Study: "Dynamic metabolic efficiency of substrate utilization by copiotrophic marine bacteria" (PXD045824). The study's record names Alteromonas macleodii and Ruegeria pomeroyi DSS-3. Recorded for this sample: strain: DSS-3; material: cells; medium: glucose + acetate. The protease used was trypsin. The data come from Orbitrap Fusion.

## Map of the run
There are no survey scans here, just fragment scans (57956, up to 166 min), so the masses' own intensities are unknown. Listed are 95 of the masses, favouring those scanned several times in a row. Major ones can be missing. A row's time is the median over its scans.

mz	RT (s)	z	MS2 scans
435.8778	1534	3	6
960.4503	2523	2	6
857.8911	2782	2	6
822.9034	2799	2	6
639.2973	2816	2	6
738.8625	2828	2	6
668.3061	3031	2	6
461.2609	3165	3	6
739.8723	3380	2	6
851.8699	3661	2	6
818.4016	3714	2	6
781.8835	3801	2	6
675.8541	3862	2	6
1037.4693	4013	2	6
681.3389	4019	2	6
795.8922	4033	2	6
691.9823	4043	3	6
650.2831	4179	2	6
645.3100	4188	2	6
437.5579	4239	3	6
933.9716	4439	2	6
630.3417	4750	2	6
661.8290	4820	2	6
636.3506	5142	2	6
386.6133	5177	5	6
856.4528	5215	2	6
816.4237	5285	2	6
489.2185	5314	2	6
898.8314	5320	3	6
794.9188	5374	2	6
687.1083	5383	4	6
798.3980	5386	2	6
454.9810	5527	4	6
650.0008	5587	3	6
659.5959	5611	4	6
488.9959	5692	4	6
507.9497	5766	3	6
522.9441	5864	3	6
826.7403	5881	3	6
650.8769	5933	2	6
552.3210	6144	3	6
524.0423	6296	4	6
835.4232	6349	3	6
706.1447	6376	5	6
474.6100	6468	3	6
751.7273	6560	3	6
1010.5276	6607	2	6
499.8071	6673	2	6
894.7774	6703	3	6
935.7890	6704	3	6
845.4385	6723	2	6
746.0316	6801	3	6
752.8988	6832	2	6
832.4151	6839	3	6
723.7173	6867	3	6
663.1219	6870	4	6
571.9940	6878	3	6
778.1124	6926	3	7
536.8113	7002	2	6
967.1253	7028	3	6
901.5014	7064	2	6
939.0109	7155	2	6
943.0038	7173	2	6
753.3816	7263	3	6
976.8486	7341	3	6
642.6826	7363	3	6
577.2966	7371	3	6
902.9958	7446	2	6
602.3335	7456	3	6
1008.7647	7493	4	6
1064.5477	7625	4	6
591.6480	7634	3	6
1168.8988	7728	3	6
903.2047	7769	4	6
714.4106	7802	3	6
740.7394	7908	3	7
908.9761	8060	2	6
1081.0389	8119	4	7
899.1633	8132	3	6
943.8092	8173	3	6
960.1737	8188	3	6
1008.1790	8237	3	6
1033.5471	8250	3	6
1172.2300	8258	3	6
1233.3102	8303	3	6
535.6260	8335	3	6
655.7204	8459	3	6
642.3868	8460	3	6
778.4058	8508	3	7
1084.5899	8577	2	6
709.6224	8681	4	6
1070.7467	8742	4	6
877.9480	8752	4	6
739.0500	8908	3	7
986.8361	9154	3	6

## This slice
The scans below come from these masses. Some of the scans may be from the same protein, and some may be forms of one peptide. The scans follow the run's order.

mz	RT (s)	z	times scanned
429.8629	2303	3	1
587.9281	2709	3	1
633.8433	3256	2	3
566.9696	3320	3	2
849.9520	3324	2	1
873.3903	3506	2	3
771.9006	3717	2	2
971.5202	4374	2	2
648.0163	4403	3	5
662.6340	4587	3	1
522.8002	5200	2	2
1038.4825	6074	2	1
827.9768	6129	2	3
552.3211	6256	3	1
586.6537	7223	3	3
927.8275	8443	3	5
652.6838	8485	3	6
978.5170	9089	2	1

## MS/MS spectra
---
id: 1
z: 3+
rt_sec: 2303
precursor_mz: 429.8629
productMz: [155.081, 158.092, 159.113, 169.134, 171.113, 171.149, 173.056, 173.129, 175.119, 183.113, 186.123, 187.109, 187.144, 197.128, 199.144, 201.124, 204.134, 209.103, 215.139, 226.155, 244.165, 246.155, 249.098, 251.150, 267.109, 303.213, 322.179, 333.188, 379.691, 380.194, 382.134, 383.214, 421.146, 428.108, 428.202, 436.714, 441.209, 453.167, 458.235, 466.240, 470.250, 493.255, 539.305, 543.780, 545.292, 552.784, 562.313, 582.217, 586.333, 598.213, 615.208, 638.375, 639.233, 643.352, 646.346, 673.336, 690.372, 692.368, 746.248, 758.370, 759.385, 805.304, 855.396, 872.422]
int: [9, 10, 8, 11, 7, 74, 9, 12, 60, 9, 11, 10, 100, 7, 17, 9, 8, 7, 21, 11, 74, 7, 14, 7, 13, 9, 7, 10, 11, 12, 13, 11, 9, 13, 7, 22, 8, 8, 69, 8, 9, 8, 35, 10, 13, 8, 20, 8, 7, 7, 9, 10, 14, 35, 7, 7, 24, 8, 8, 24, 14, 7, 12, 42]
Proposed sequence: GDMGDSSVGVHAR [0.80]
Fragment matches: 158.092 y1-NH3+; 173.056 b2+; 175.119 y1+; 246.155 y2+; 383.214 y3+; 539.305 y5+; 638.375 y6+

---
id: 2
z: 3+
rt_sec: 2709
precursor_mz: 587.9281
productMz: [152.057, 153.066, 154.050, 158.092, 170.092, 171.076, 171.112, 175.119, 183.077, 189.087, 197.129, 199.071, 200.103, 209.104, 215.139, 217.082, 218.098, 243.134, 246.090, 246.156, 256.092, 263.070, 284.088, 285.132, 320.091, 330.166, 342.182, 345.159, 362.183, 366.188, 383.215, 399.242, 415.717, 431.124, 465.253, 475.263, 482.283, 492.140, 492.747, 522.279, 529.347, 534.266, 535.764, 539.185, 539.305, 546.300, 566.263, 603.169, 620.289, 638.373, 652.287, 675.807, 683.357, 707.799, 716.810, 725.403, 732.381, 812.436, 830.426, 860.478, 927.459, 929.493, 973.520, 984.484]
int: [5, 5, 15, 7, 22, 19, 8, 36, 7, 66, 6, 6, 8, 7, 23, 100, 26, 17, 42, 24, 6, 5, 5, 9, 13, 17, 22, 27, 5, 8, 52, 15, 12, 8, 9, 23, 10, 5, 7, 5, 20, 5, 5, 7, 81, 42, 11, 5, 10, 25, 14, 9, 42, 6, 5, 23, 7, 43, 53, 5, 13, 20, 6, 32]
Proposed sequence: SELEGDM(+15.99)GDSSVGVHAR [0.99]
Fragment matches: 158.092 y1-NH3+; 175.119 y1+; 189.087 a2+; 199.071 b2-H2O+; 209.104 int(HA); 215.139 int(EL-CO); 217.082 b2+; 243.134 int(EL); 246.156 y2+; 263.070 int(DM(+15.99)); 320.091 int(GDM(+15.99)); 330.166 b3+; 366.188 y3-NH3+; 383.215 y3+; 465.253 y4-NH3+; 482.283 y4+; 492.747 y10++; 522.279 y5-NH3+; 534.266 y11-CH4SO++; 539.305 y5+; 566.263 y11++; 620.289 y13-CH4SO++; 638.373 y6+; 652.287 y13++; 707.799 y14-H2O++; 716.810 y14++; 725.403 y7+; 812.436 y8+; 927.459 y9+; 984.484 y10+
Likely interfering peptide: NMVFHAGTAAR/2 at m/z 587.79, with 246.090 b2+; 345.159 b3+; 475.263 y5+; 546.300 y6+; 683.357 y7+; 830.426 y8+; 929.493 y9+

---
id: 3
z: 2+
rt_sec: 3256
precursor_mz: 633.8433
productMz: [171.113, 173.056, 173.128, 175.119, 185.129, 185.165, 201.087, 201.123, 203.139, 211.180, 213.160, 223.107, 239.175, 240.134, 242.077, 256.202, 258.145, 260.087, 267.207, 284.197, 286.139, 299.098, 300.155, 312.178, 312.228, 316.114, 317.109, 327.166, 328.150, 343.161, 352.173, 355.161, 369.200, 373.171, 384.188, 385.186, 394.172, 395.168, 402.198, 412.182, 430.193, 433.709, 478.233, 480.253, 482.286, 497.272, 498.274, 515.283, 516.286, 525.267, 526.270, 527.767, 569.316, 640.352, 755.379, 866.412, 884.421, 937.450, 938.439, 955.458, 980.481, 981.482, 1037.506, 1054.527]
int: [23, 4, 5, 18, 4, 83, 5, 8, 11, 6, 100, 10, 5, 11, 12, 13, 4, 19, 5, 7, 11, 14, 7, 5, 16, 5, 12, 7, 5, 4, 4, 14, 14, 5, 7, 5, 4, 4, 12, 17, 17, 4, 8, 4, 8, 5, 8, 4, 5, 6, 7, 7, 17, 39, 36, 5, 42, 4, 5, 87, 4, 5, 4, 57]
Proposed sequence: VLVAEDASLGHR [0.99]
Fragment matches: 171.113 int(VA); 173.128 int(SL-CO); 175.119 y1+; 185.165 a2+; 201.087 int(AE); 201.123 int(SL); 213.160 b2+; 240.134 int(SLG-H2O); 258.145 int(SLG); 284.197 int(LVA); 300.155 int(VAE); 312.178 y2+; 312.228 b3+; 316.114 int(AED); 352.173 y3-NH3+; 369.200 y3+; 433.709 y8-H2O++; 478.233 y9++; 482.286 y4+; 527.767 y10++; 569.316 y5+; 640.352 y6+; 755.379 y7+; 866.412 y8-H2O+; 884.421 y8+; 937.450 y9-H2O+; 938.439 y9-NH3+; 955.458 y9+; 1037.506 y10-NH3+; 1054.527 y10+

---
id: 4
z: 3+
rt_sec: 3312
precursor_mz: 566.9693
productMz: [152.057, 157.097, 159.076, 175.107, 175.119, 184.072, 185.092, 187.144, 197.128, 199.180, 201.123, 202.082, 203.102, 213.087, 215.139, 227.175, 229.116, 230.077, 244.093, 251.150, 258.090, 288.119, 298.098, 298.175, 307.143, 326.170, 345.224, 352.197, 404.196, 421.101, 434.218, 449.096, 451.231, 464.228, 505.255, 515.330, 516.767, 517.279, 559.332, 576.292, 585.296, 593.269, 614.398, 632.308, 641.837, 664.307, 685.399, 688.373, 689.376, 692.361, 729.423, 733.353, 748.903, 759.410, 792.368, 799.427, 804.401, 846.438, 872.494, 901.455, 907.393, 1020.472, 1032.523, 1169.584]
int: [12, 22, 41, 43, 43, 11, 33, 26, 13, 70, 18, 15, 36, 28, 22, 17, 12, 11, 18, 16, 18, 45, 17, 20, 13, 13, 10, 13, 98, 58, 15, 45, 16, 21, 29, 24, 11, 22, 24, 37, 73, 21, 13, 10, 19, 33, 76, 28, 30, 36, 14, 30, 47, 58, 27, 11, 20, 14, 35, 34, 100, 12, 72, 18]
Proposed sequence: TTLTLHC(+57.02)IAEQQKR [0.99]
Fragment matches: 175.107 a2+; 175.119 y1+; 185.092 b2-H2O+; 203.102 b2+; 298.175 b3-H2O+; 352.197 int(TLH); 516.767 y8++; 559.332 y4+; 576.292 y9-H2O++; 585.296 y9++; 641.837 y10++; 688.373 y5+; 692.361 y11++; 748.903 y12++; 759.410 y6+; 799.427 y13++; 872.494 y7+; 1032.523 y8+; 1169.584 y9+
Likely interfering peptide: TGEITDIPC(+57.02)K/2 at m/z 567.28, with 159.076 b2+; 288.119 b3+; 307.143 y2+; 404.196 y3+; 517.279 y4+; 632.308 y5+; 733.353 y6+; 846.438 y7+

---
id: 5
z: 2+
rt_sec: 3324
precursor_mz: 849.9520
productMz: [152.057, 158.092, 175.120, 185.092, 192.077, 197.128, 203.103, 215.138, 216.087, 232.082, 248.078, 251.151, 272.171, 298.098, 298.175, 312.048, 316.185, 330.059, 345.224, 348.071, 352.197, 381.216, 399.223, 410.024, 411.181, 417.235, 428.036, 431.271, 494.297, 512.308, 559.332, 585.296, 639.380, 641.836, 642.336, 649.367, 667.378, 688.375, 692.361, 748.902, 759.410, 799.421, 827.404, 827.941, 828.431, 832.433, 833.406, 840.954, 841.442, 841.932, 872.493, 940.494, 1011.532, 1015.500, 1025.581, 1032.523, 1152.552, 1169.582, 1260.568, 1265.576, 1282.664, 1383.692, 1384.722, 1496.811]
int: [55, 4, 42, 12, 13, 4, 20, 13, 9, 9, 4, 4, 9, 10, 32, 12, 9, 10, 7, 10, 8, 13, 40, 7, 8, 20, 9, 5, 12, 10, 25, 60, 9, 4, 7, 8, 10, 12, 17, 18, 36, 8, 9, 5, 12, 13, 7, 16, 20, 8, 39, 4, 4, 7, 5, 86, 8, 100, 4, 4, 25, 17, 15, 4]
Same neutral mass as scan 4, in a different charge state and at about the same time. Recurring here: that scan's y7+, y8+, y9+, y9++, y10++, y11++, y12++ and y13++.
Proposed sequence: TTLTLHC(+57.02)IAEQQKR [0.99]
Fragment matches: 158.092 y1-NH3+; 175.120 y1+; 185.092 b2-H2O+; 197.128 int(TL-H2O); 203.103 b2+; 215.138 int(TL); 251.151 int(LH); 298.098 int(HC(+57.02)); 298.175 b3-H2O+; 316.185 b3+; 352.197 int(TLH); 399.223 b4-H2O+; 411.181 int(LHC(+57.02)); 417.235 b4+; 431.271 y3+; 512.308 b5-H2O+; 559.332 y4+; 585.296 y9++; 639.380 a6+; 641.836 y10++; 649.367 b6-H2O+; 667.378 b6+; 688.375 y5+; 692.361 y11++; 748.902 y12++; 759.410 y6+; 799.421 y13++; 827.404 b7+; 840.954 p-H2O++; 841.442 p-NH3++; 872.493 y7+; 940.494 b8+; 1011.532 b9+; 1015.500 y8-NH3+; 1032.523 y8+; 1152.552 y9-NH3+; 1169.582 y9+; 1282.664 y10+; 1383.692 y11+; 1496.811 y12+

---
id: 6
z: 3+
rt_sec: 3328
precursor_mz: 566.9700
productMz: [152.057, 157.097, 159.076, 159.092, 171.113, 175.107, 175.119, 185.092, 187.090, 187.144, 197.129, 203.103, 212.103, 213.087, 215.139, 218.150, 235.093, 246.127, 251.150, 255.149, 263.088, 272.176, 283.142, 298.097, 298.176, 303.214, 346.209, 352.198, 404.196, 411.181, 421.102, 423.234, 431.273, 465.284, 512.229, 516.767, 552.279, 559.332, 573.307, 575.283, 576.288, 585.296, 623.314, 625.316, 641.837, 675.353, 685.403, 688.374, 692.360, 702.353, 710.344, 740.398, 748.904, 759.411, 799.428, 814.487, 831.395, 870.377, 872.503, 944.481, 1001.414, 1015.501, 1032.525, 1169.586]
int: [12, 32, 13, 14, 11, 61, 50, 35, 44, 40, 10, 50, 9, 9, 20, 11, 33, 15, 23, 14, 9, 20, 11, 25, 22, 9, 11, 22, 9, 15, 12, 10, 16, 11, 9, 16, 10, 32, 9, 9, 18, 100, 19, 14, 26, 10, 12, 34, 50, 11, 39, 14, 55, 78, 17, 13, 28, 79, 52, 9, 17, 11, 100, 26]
The same neutral mass as scan 5, in a different charge state and at about the same time. The peaks in common include scan 5's y7+, y8+, y9+, y9++, y10++, y11++, y12++ and y13++.
Proposed sequence: TTLTLHC(+57.02)IAEQQKR [0.99]
Fragment matches: 175.107 a2+; 175.119 y1+; 185.092 b2-H2O+; 187.144 int(TL-CO); 197.129 int(TL-H2O); 203.103 b2+; 215.139 int(TL); 251.150 int(LH); 298.097 int(HC(+57.02)); 298.176 b3-H2O+; 303.214 y2+; 352.198 int(TLH); 411.181 int(LHC(+57.02)); 431.273 y3+; 465.284 int(LTLH); 512.229 int(TLHC(+57.02)); 516.767 y8++; 559.332 y4+; 576.288 y9-H2O++; 585.296 y9++; 641.837 y10++; 688.374 y5+; 692.360 y11++; 740.398 y12-NH3++; 748.904 y12++; 759.411 y6+; 799.428 y13++; 872.503 y7+; 1015.501 y8-NH3+; 1032.525 y8+; 1169.586 y9+
Likely interfering peptide: MMC(+57.02)SAETFR/2 at m/z 566.73, with 263.088 b2+; 423.234 y3+; 552.279 y4+; 623.314 y5+; 710.344 y6+; 870.377 y7+; 1001.414 y8+

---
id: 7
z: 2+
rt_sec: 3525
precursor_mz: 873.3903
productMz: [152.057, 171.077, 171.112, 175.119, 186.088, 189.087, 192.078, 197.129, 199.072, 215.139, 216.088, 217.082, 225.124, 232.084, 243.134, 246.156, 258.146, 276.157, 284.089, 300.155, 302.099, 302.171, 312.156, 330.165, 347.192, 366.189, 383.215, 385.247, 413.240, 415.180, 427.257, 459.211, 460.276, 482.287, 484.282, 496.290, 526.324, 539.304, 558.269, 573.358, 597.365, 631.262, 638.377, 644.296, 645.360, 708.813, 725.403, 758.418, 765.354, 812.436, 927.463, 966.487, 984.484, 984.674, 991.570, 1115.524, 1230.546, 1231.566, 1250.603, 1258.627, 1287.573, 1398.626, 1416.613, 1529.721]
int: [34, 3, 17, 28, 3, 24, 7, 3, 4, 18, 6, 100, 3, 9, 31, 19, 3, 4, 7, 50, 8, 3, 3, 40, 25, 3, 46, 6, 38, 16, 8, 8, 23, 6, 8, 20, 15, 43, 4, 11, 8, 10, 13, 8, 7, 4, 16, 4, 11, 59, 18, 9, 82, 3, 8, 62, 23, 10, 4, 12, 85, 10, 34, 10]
Compared with scan 2, the neutral mass is about 16.00 Da lighter. The peaks in common include scan 2's y3+, y4+, y5+, y6+, y7+, y8+, y9+ and y10+. Moved by the same mass, divided by the ion's charge: that scan's y11++ to 558.269, y13++ to 644.296, y14++ to 708.813.
Proposed sequence: SELEGDMGDSSVGVHAR [0.99]
Fragment matches: 175.119 y1+; 189.087 a2+; 199.072 b2-H2O+; 215.139 int(EL-CO); 217.082 b2+; 225.124 int(EL-H2O); 243.134 int(EL); 246.156 y2+; 284.089 int(EGD-H2O); 300.155 int(LEG); 302.099 int(EGD); 302.171 a3+; 312.156 b3-H2O+; 330.165 b3+; 366.189 y3-NH3+; 383.215 y3+; 415.180 int(LEGD); 459.211 b4+; 482.287 y4+; 539.304 y5+; 558.269 y11++; 631.262 b6+; 638.377 y6+; 644.296 y13++; 708.813 y14++; 725.403 y7+; 765.354 y15++; 812.436 y8+; 927.463 y9+; 984.484 y10+; 1115.524 y11+; 1230.546 y12+; 1287.573 y13+; 1416.613 y14+

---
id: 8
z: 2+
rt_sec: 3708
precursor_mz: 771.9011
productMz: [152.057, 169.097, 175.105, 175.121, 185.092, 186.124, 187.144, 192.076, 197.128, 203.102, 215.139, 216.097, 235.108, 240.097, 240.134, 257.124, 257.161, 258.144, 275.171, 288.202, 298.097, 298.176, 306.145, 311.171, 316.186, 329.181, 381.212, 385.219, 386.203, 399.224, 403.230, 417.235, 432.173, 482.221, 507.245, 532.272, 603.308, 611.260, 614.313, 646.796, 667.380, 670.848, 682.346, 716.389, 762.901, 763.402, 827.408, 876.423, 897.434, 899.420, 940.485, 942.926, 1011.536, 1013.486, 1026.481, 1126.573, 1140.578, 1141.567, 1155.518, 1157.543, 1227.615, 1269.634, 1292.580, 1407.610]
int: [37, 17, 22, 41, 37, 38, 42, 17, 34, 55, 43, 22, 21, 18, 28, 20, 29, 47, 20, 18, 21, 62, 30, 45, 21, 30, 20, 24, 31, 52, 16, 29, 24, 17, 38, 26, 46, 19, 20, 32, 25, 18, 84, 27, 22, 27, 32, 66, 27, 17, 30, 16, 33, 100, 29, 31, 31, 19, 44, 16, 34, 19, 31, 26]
Against scan 4, the neutral mass is about 156.10 Da lighter. The peaks in common include that scan's b2+. Moved by the same mass: that scan's y4+ to 403.230 (y3+ here), y5+ to 532.272 (y4+ here), y6+ to 603.308 (y5+ here), y7+ to 716.389 (y6+ here), y8+ to 876.423 (y7+ here).
Proposed sequence: TTLTLHC(+57.02)IAEQQK [0.99]
Fragment matches: 175.105 a2+; 185.092 b2-H2O+; 187.144 int(TL-CO); 197.128 int(TL-H2O); 203.102 b2+; 215.139 int(TL); 257.124 int(QQ); 257.161 y2-H2O+; 258.144 y2-NH3+; 275.171 y2+; 298.097 int(HC(+57.02)); 298.176 b3-H2O+; 316.186 b3+; 385.219 y3-H2O+; 386.203 y3-NH3+; 399.224 b4-H2O+; 403.230 y3+; 417.235 b4+; 482.221 int(HC(+57.02)IA); 507.245 y8++; 532.272 y4+; 603.308 y5+; 614.313 y10++; 667.380 b6+; 670.848 y11++; 716.389 y6+; 762.901 p-H2O++; 763.402 p-H2O++ isotope; 827.408 b7+; 876.423 y7+; 940.485 b8+; 1011.536 b9+; 1013.486 y8+; 1126.573 y9+; 1140.578 b10+; 1227.615 y10+

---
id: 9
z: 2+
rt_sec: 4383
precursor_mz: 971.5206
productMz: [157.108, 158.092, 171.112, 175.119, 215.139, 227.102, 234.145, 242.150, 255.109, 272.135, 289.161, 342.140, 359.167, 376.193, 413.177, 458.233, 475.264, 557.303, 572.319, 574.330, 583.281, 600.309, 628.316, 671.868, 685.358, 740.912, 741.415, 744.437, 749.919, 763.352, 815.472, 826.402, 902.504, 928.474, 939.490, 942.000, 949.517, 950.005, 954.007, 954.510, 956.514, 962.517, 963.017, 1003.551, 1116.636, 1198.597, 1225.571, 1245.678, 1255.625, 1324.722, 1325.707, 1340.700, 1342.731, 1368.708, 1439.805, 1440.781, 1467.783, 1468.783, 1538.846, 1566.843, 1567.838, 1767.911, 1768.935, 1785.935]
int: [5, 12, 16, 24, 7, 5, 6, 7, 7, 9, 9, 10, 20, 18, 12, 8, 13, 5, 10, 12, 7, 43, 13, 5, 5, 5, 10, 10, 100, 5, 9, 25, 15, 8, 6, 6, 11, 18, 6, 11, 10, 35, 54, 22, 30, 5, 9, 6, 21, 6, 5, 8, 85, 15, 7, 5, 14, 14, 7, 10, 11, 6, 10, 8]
Proposed sequence: VAASDRPELTSAGIVVSGGR [0.99]
Fragment matches: 157.108 y1-H2O+; 158.092 y1-NH3+; 171.112 b2+; 175.119 y1+; 215.139 int(LT); 227.102 int(PE); 242.150 b3+; 272.135 y3-NH3+; 289.161 y3+; 359.167 y4-NH3+; 376.193 y4+; 458.233 y5-NH3+; 475.264 y5+; 557.303 y6-NH3+; 574.330 y6+; 583.281 b6-NH3+; 600.309 b6+; 628.316 b13++; 671.868 y14++; 740.912 y15-H2O++; 744.437 y8+; 749.919 y15++; 815.472 y9+; 826.402 b8+; 902.504 y10+; 939.490 b9+; 962.517 p-H2O++; 963.017 p-H2O++ isotope; 1003.551 y11+; 1116.636 y12+; 1198.597 b12+; 1245.678 y13+; 1255.625 b13+; 1324.722 y14-H2O+; 1325.707 y14-NH3+; 1342.731 y14+; 1368.708 b14+; 1467.783 b15+; 1468.783 b15+ isotope; 1538.846 a16+; 1566.843 b16+; 1567.838 b16+ isotope; 1767.911 b19+

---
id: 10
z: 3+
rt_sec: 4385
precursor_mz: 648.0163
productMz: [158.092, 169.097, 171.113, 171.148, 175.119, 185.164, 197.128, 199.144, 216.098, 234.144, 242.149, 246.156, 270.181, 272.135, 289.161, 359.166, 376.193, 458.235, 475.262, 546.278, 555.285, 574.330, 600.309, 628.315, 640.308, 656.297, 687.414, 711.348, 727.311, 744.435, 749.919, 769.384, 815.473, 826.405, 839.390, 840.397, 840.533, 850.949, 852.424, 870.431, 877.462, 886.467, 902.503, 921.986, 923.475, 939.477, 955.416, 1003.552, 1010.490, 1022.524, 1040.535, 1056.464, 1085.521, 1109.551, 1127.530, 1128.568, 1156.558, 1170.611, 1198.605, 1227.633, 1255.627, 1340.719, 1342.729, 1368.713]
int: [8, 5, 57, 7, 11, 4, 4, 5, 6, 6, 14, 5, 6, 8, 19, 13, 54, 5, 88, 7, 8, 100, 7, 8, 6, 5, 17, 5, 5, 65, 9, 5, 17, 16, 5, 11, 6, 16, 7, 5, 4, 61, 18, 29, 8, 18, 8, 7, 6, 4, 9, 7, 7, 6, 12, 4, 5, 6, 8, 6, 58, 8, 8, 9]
Same neutral mass as scan 9, in a different charge state and at about the same time. Recurring here: that scan's y5+, y6+, y8+, y9+, y10+, y11+, y14+ and y15++.
Proposed sequence: VAASDRPELTSAGIVVSGGR [0.99]
Fragment matches: 158.092 y1-NH3+; 171.113 b2+; 171.148 int(VV-CO); 175.119 y1+; 199.144 int(VV); 216.098 int(SAG); 242.149 b3+; 270.181 int(GIV); 272.135 y3-NH3+; 289.161 y3+; 359.166 y4-NH3+; 376.193 y4+; 458.235 y5-NH3+; 475.262 y5+; 555.285 b11-H2O++; 574.330 y6+; 600.309 b6+; 628.315 b13++; 687.414 y7+; 744.435 y8+; 749.919 y15++; 815.473 y9+; 826.405 b8+; 850.949 y17++; 877.462 y18-H2O++; 886.467 y18++; 902.503 y10+; 921.986 y19++; 1003.552 y11+; 1022.524 b10-H2O+; 1040.535 b10+; 1109.551 b11-H2O+; 1170.611 a12+; 1198.605 b12+; 1227.633 a13+; 1255.627 b13+; 1340.719 a14+; 1342.729 y14+; 1368.713 b14+

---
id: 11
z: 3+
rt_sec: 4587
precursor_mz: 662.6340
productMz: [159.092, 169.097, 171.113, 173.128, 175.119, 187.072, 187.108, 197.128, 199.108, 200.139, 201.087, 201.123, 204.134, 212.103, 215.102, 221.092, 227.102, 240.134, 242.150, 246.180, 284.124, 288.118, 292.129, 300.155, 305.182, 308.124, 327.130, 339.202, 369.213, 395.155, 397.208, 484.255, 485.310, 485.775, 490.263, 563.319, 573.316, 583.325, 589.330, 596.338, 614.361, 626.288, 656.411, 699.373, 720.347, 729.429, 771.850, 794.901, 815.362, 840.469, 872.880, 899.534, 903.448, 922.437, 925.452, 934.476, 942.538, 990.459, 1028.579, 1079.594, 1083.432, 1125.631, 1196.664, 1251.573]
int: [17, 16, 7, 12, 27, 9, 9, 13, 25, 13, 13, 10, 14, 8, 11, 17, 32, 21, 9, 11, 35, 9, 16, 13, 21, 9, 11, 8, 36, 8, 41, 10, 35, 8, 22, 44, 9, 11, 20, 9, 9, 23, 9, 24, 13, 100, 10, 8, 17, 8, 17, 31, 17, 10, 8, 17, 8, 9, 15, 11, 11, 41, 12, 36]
Proposed sequence: AAVDSGYAPNDWQVGQTGK, carrying a sodium ion in place of a proton (+21.982 Da) at an undetermined site [0.90]
Fragment matches: 159.092 immonium W; 187.108 y2-NH3+; 204.134 y2+; 242.150 b3+; 292.129 int(GYA); 305.182 y3+; 308.124 int(SGY); 490.263 y5+; 589.330 y6+; 626.288 y11++; 699.373 y7-H2O+; 771.850 y14++; 815.362 y15++; 872.880 y16++; 1083.432 b11+; 1251.573 y11+

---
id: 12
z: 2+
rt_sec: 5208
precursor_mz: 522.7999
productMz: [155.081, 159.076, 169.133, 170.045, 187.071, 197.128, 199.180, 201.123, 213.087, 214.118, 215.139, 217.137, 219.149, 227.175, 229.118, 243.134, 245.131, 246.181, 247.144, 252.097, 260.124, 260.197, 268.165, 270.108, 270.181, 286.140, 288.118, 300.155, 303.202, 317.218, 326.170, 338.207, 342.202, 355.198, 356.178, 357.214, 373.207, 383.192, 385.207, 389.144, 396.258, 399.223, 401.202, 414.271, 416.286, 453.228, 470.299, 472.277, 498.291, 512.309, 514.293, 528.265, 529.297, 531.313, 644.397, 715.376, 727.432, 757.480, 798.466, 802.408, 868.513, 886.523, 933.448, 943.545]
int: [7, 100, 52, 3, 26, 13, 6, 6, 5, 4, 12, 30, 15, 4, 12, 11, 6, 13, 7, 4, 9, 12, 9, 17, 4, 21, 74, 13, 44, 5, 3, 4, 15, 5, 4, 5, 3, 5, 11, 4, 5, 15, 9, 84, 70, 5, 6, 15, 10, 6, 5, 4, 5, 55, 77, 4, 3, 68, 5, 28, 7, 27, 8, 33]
Proposed sequence: TGELLDLGVK [0.99]
Fragment matches: 159.076 b2+; 187.071 int(GE); 199.180 int(LL-CO); 201.123 int(LD-CO); 215.139 int(EL-CO); 227.175 int(LL); 229.118 int(LD); 243.134 int(EL); 246.181 y2+; 260.124 a3+; 270.108 b3-H2O+; 270.181 int(LGV); 286.140 int(DLG); 288.118 b3+; 300.155 int(GEL); 303.202 y3+; 342.202 int(LLD); 373.207 a4+; 383.192 b4-H2O+; 385.207 int(DLGV); 399.223 int(LDLG); 401.202 b4+; 416.286 y4+; 472.277 y9++; 531.313 y5+; 644.397 y6+; 757.480 y7+; 868.513 y8-H2O+; 886.523 y8+; 943.545 y9+

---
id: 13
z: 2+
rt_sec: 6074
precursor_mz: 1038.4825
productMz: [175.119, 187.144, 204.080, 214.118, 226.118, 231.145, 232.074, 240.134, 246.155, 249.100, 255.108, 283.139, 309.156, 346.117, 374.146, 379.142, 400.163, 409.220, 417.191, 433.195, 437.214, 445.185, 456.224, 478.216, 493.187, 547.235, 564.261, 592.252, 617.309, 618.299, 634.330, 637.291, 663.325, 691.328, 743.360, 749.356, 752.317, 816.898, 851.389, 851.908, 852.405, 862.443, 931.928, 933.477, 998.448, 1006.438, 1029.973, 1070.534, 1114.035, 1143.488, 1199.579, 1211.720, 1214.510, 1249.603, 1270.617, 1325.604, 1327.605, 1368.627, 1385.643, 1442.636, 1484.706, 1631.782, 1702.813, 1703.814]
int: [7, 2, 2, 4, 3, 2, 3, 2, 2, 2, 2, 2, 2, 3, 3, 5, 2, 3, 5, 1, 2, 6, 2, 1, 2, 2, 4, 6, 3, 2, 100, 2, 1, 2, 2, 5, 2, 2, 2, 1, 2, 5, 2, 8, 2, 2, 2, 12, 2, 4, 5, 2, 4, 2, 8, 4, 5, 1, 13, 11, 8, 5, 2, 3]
Proposed sequence: GGVC(+57.02)AFVDAEHALDPQYAR [0.99]
Fragment matches: 175.119 y1+; 204.080 int(C(+57.02)A-CO); 214.118 b3+; 226.118 int(PQ); 232.074 int(C(+57.02)A); 246.155 y2+; 374.146 b4+; 379.142 int(C(+57.02)AF); 409.220 y3+; 417.191 a5+; 437.214 int(HALD); 445.185 b5+; 564.261 a6+; 592.252 b6+; 617.309 y5-NH3+; 634.330 y5+; 663.325 a7+; 691.328 b7+; 749.356 y6+; 851.908 y15++; 852.405 y15++ isotope; 862.443 y7+; 931.928 y16++; 933.477 y8+; 1029.973 p-NH3++; 1070.534 y9+; 1143.488 b11+; 1199.579 y10+; 1270.617 y11+; 1327.605 b13+; 1368.627 y12-NH3+; 1385.643 y12+; 1442.636 b14+; 1484.706 y13+; 1631.782 y14+; 1702.813 y15+; 1703.814 y15+ isotope

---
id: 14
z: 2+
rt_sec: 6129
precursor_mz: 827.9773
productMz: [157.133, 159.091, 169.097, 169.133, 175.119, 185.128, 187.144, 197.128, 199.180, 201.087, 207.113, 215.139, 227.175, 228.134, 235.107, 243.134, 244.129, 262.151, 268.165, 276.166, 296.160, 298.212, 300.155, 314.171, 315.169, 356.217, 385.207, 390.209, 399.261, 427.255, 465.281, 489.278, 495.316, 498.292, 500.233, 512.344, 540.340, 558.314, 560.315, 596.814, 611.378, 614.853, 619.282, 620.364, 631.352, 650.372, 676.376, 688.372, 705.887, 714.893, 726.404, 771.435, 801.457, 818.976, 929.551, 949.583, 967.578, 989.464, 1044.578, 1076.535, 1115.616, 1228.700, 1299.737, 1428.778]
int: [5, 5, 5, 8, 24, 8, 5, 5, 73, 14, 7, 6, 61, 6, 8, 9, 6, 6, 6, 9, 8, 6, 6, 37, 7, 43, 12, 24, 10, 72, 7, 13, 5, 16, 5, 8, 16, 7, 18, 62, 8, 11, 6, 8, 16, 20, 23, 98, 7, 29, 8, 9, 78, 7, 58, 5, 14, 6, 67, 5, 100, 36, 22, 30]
Proposed sequence: LIEALADKLGAAVGASR [0.99]
Fragment matches: 157.133 int(AL-CO); 175.119 y1+; 185.128 int(AL); 199.180 a2+; 201.087 int(EA); 215.139 int(IE-CO); 227.175 b2+; 228.134 int(AVG); 243.134 int(IE); 244.129 int(DK); 262.151 y2+; 296.160 int(IEA-H2O); 300.155 int(LAD); 314.171 int(IEA); 356.217 b3+; 385.207 int(EALA); 390.209 y4+; 399.261 a4+; 427.255 b4+; 465.281 y10++; 489.278 y5+; 512.344 a5+; 540.340 b5+; 558.314 y12++; 560.315 y6+; 611.378 b6+; 614.853 y13++; 631.352 y7+; 650.372 y14++; 688.372 y8+; 705.887 y15-H2O++; 714.893 y15++; 726.404 b7+; 771.435 y16++; 801.457 y9+; 818.976 p-H2O++; 929.551 y10+; 967.578 b9+; 1044.578 y11+; 1115.616 y12+; 1228.700 y13+; 1299.737 y14+; 1428.778 y15+

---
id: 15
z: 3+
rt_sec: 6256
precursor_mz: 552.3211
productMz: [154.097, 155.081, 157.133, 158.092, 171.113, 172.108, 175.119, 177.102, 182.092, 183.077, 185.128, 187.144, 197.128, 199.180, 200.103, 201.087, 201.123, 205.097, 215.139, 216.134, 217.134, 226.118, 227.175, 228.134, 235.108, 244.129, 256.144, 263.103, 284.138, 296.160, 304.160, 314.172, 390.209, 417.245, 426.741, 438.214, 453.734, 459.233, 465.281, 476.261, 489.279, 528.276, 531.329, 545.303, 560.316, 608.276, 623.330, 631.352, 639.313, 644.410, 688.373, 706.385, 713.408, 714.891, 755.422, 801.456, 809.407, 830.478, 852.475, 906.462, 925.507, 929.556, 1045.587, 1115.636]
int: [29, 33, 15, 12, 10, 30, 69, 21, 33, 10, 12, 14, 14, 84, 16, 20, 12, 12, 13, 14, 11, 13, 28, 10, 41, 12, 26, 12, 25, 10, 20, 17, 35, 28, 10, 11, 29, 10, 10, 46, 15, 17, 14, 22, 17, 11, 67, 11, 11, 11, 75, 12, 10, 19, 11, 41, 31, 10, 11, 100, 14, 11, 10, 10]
Same neutral mass as scan 14, in a different charge state, but 2 min later. Recurring here: scan 14's y5+, y6+, y7+, y8+, y9+, y10+, y10++ and y15++.
Proposed sequence: LIEALADKLGAAVGASR [0.99]
Fragment matches: 158.092 y1-NH3+; 175.119 y1+; 199.180 a2+; 227.175 b2+; 228.134 int(AVG); 296.160 int(IEA-H2O); 314.172 int(IEA); 390.209 y4+; 465.281 y10++; 489.279 y5+; 560.316 y6+; 631.352 y7+; 688.373 y8+; 706.385 y15-NH3++; 714.891 y15++; 801.456 y9+; 929.556 y10+
Likely interfering peptide: QAPWFGPFR/2 at m/z 553.28, with 200.103 b2+; 476.261 y4+; 623.330 y5+; 809.407 y6+; 906.462 y7+

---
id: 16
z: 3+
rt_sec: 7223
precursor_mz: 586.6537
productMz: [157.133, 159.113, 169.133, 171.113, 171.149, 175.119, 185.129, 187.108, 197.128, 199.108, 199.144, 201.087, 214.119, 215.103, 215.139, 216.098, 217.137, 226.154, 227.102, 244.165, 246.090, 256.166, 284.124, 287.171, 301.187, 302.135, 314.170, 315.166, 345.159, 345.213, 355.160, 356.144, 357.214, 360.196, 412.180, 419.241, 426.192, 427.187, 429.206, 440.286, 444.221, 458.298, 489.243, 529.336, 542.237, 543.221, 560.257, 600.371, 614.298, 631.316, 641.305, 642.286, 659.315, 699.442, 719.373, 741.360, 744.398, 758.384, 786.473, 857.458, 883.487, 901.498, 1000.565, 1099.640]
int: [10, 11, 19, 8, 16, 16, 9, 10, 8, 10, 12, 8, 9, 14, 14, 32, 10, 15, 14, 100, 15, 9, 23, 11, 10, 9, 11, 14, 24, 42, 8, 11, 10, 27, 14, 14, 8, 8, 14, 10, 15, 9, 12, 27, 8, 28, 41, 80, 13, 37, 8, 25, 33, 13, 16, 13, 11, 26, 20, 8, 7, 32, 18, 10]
Proposed sequence: SGAVNMVVVDSVAALTPK [0.99]
Fragment matches: 157.133 int(AL-CO); 159.113 int(SV-CO); 171.113 int(AV); 171.149 int(VV-CO); 185.129 int(AL); 187.108 int(SV); 197.128 int(LT-H2O); 199.108 int(TP); 199.144 int(VV); 214.119 int(VN); 215.103 int(VD); 215.139 int(LT); 216.098 b3+; 226.154 y2-H2O+; 244.165 y2+; 246.090 int(NM); 256.166 y5-H2O++; 284.124 int(VDS-H2O); 287.171 a4+; 302.135 int(VDS); 314.170 int(VVD); 315.166 b4+; 345.159 int(VNM); 345.213 y3+; 357.214 int(AALT); 412.180 b5-NH3+; 429.206 b5+; 440.286 y4-H2O+; 458.298 y4+; 529.336 y5+; 542.237 b6-H2O+; 543.221 b6-NH3+; 560.257 b6+; 600.371 y6+; 641.305 b7-H2O+; 642.286 b7-NH3+; 659.315 b7+; 699.442 y7+; 741.360 b8-NH3+; 758.384 b8+; 786.473 y8+; 857.458 b9+; 883.487 y9-H2O+; 901.498 y9+; 1000.565 y10+; 1099.640 y11+
Likely interfering peptide: AGTPVAEIEAALAAEGQR/3 at m/z 585.31, with 175.119 y1+; 360.196 y3+; 489.243 y4+; 631.316 y6+; 744.398 y7+

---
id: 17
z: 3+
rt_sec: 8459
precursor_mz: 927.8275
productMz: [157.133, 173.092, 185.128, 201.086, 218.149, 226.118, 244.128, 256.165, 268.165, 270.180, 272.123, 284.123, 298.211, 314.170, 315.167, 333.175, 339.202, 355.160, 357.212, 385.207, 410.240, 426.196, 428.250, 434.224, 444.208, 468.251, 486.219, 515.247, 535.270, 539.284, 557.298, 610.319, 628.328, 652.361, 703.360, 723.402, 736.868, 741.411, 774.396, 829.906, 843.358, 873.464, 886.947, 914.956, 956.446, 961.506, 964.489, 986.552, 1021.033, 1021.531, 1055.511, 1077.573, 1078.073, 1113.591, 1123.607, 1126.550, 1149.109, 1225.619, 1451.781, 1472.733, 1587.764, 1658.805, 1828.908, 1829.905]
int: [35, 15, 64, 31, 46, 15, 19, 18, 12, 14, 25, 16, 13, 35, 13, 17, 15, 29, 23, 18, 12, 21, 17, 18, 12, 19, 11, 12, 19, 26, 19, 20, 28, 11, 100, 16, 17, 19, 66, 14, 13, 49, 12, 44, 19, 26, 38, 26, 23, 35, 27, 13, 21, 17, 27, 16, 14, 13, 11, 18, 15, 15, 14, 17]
Proposed sequence: LAEATAALIVGLADGYEHIVAPATTDAK [0.99]
Fragment matches: 157.133 a2+; 173.092 int(AT); 185.128 b2+; 201.086 int(AE); 218.149 y2+; 226.118 int(ATA-H2O); 244.128 int(ATA); 256.165 int(AAL); 268.165 int(VAP); 270.180 int(IVG); 272.123 int(AEA); 298.211 int(ALI); 314.170 b3+; 315.167 y3-H2O+; 333.175 y3+; 339.202 int(VAPA); 357.212 a4+; 385.207 b4+; 434.224 y4+; 486.219 int(PATTD); 535.270 y5+; 539.284 b6-H2O+; 610.319 b7-H2O+; 628.328 b7+; 703.360 y7+; 723.402 b8-H2O+; 736.868 y14++; 741.411 b8+; 774.396 y8+; 829.906 y16++; 873.464 y9+; 914.956 y18++; 964.489 y19++; 986.552 y10+; 1021.033 y20++; 1021.531 y20++ isotope; 1077.573 y21++; 1078.073 y21++ isotope; 1123.607 y11+; 1472.733 y14+; 1587.764 y15+; 1658.805 y16+; 1828.908 y18+; 1829.905 y18+ isotope

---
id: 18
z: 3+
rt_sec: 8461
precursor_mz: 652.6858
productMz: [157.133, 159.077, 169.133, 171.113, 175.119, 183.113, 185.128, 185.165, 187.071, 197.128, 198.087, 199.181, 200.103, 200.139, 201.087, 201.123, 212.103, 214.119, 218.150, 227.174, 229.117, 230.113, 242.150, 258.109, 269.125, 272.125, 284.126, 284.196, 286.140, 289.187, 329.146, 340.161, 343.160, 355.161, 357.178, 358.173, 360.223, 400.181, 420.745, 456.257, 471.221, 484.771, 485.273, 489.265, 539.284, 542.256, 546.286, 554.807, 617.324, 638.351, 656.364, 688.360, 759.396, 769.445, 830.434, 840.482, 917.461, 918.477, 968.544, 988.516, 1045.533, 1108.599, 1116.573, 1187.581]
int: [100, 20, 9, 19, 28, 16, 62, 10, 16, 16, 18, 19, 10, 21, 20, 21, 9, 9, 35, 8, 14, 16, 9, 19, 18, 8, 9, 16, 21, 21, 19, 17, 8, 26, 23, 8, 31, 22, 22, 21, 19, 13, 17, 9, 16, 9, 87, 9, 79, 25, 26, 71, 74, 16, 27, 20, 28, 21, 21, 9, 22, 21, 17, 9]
Proposed sequence: ALGDVTVLAAGASAAAAGEAAAK [0.99]
Fragment matches: 157.133 a2+; 159.077 int(AS); 171.113 int(LG); 185.128 b2+; 187.071 int(GE); 200.103 int(AAG); 200.139 y2-H2O+; 201.087 int(EA); 201.123 y2-NH3+; 212.103 int(ASA-H2O); 214.119 int(AAA); 218.150 y2+; 230.113 int(ASA); 242.150 b3+; 258.109 int(AGE); 272.125 int(GDV); 284.196 int(VLA); 286.140 int(LGD); 289.187 y3+; 329.146 int(AAGE); 343.160 int(EAAA); 357.178 b4+; 360.223 y4+; 489.265 y5+; 539.284 b6-H2O+; 546.286 y6+; 617.324 y7+; 638.351 b7-H2O+; 656.364 b7+; 688.360 y8+; 759.396 y9+; 769.445 b8+; 830.434 y10+; 840.482 b9+; 917.461 y11+; 968.544 b11+; 988.516 y12+; 1045.533 y13+; 1108.599 b13-H2O+; 1116.573 y14+

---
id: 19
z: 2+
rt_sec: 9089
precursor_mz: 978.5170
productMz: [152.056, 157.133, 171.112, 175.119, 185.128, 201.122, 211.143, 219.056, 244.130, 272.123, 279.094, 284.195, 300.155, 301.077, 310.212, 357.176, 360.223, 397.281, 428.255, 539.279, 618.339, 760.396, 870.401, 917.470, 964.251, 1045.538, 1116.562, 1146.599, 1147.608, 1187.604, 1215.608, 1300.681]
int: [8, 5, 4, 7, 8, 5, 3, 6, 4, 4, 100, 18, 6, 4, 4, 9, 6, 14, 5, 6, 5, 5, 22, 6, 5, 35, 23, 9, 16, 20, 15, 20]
Same neutral mass as scan 18, at another charge, but 10 min later. Recurring here: scan 18's b2+, b4+, y4+, y11+ and y14+.
Proposed sequence: ALGDVTVLAAGASAAAAGEAAAK [0.90]
Fragment matches: 157.133 a2+; 185.128 b2+; 201.122 y2-NH3+; 272.123 int(GDV); 284.195 int(VLA); 357.176 b4+; 360.223 y4+; 539.279 b6-H2O+; 917.470 y11+; 1116.562 y14+; 1187.604 y15+; 1300.681 y16+

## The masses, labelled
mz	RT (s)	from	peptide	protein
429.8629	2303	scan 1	GDMGDSSVGVHAR (uncertain)	recA, if the peptide is right
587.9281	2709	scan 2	SELEGDM(+15.99)GDSSVGVHAR	recA
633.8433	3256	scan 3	VLVAEDASLGHR	etfA
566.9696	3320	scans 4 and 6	TTLTLHC(+57.02)IAEQQKR	recA
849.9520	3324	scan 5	TTLTLHC(+57.02)IAEQQKR	recA
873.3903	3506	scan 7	SELEGDMGDSSVGVHAR	recA
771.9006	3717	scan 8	TTLTLHC(+57.02)IAEQQK	recA
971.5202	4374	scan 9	VAASDRPELTSAGIVVSGGR	etfA
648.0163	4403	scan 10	VAASDRPELTSAGIVVSGGR	etfA
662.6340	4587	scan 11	AAVDSGYAPNDWQVGQTGK plus a sodium ion in place of a proton (+21.982 Da), site not determined	etfA
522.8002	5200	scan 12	TGELLDLGVK	recA
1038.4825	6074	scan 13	GGVC(+57.02)AFVDAEHALDPQYAR	recA
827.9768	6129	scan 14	LIEALADKLGAAVGASR	etfA
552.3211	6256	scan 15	LIEALADKLGAAVGASR	etfA
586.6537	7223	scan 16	SGAVNMVVVDSVAALTPK	recA
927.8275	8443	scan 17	LAEATAALIVGLADGYEHIVAPATTDAK	etfA
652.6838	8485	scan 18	ALGDVTVLAAGASAAAAGEAAAK	etfA
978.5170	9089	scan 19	ALGDVTVLAAGASAAAAGEAAAK	etfA

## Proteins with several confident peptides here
- Scans 2, 4, 5, 6, 7, 8, 12, 13 and 16: 6 peptides of Protein RecA (recA, Q5LRU0). These scans cover residues 77-109, 139-173 and 275-284 of its 347 residues. Scan 1 may belong here too.
- Scans 3, 9, 10, 11, 14, 15, 17, 18 and 19: 6 peptides of Electron transfer flavoprotein subunit alpha (etfA, Q5LVI2). These scans cover residues 28-50, 57-96, 182-201 and 211-246 of its 309 residues.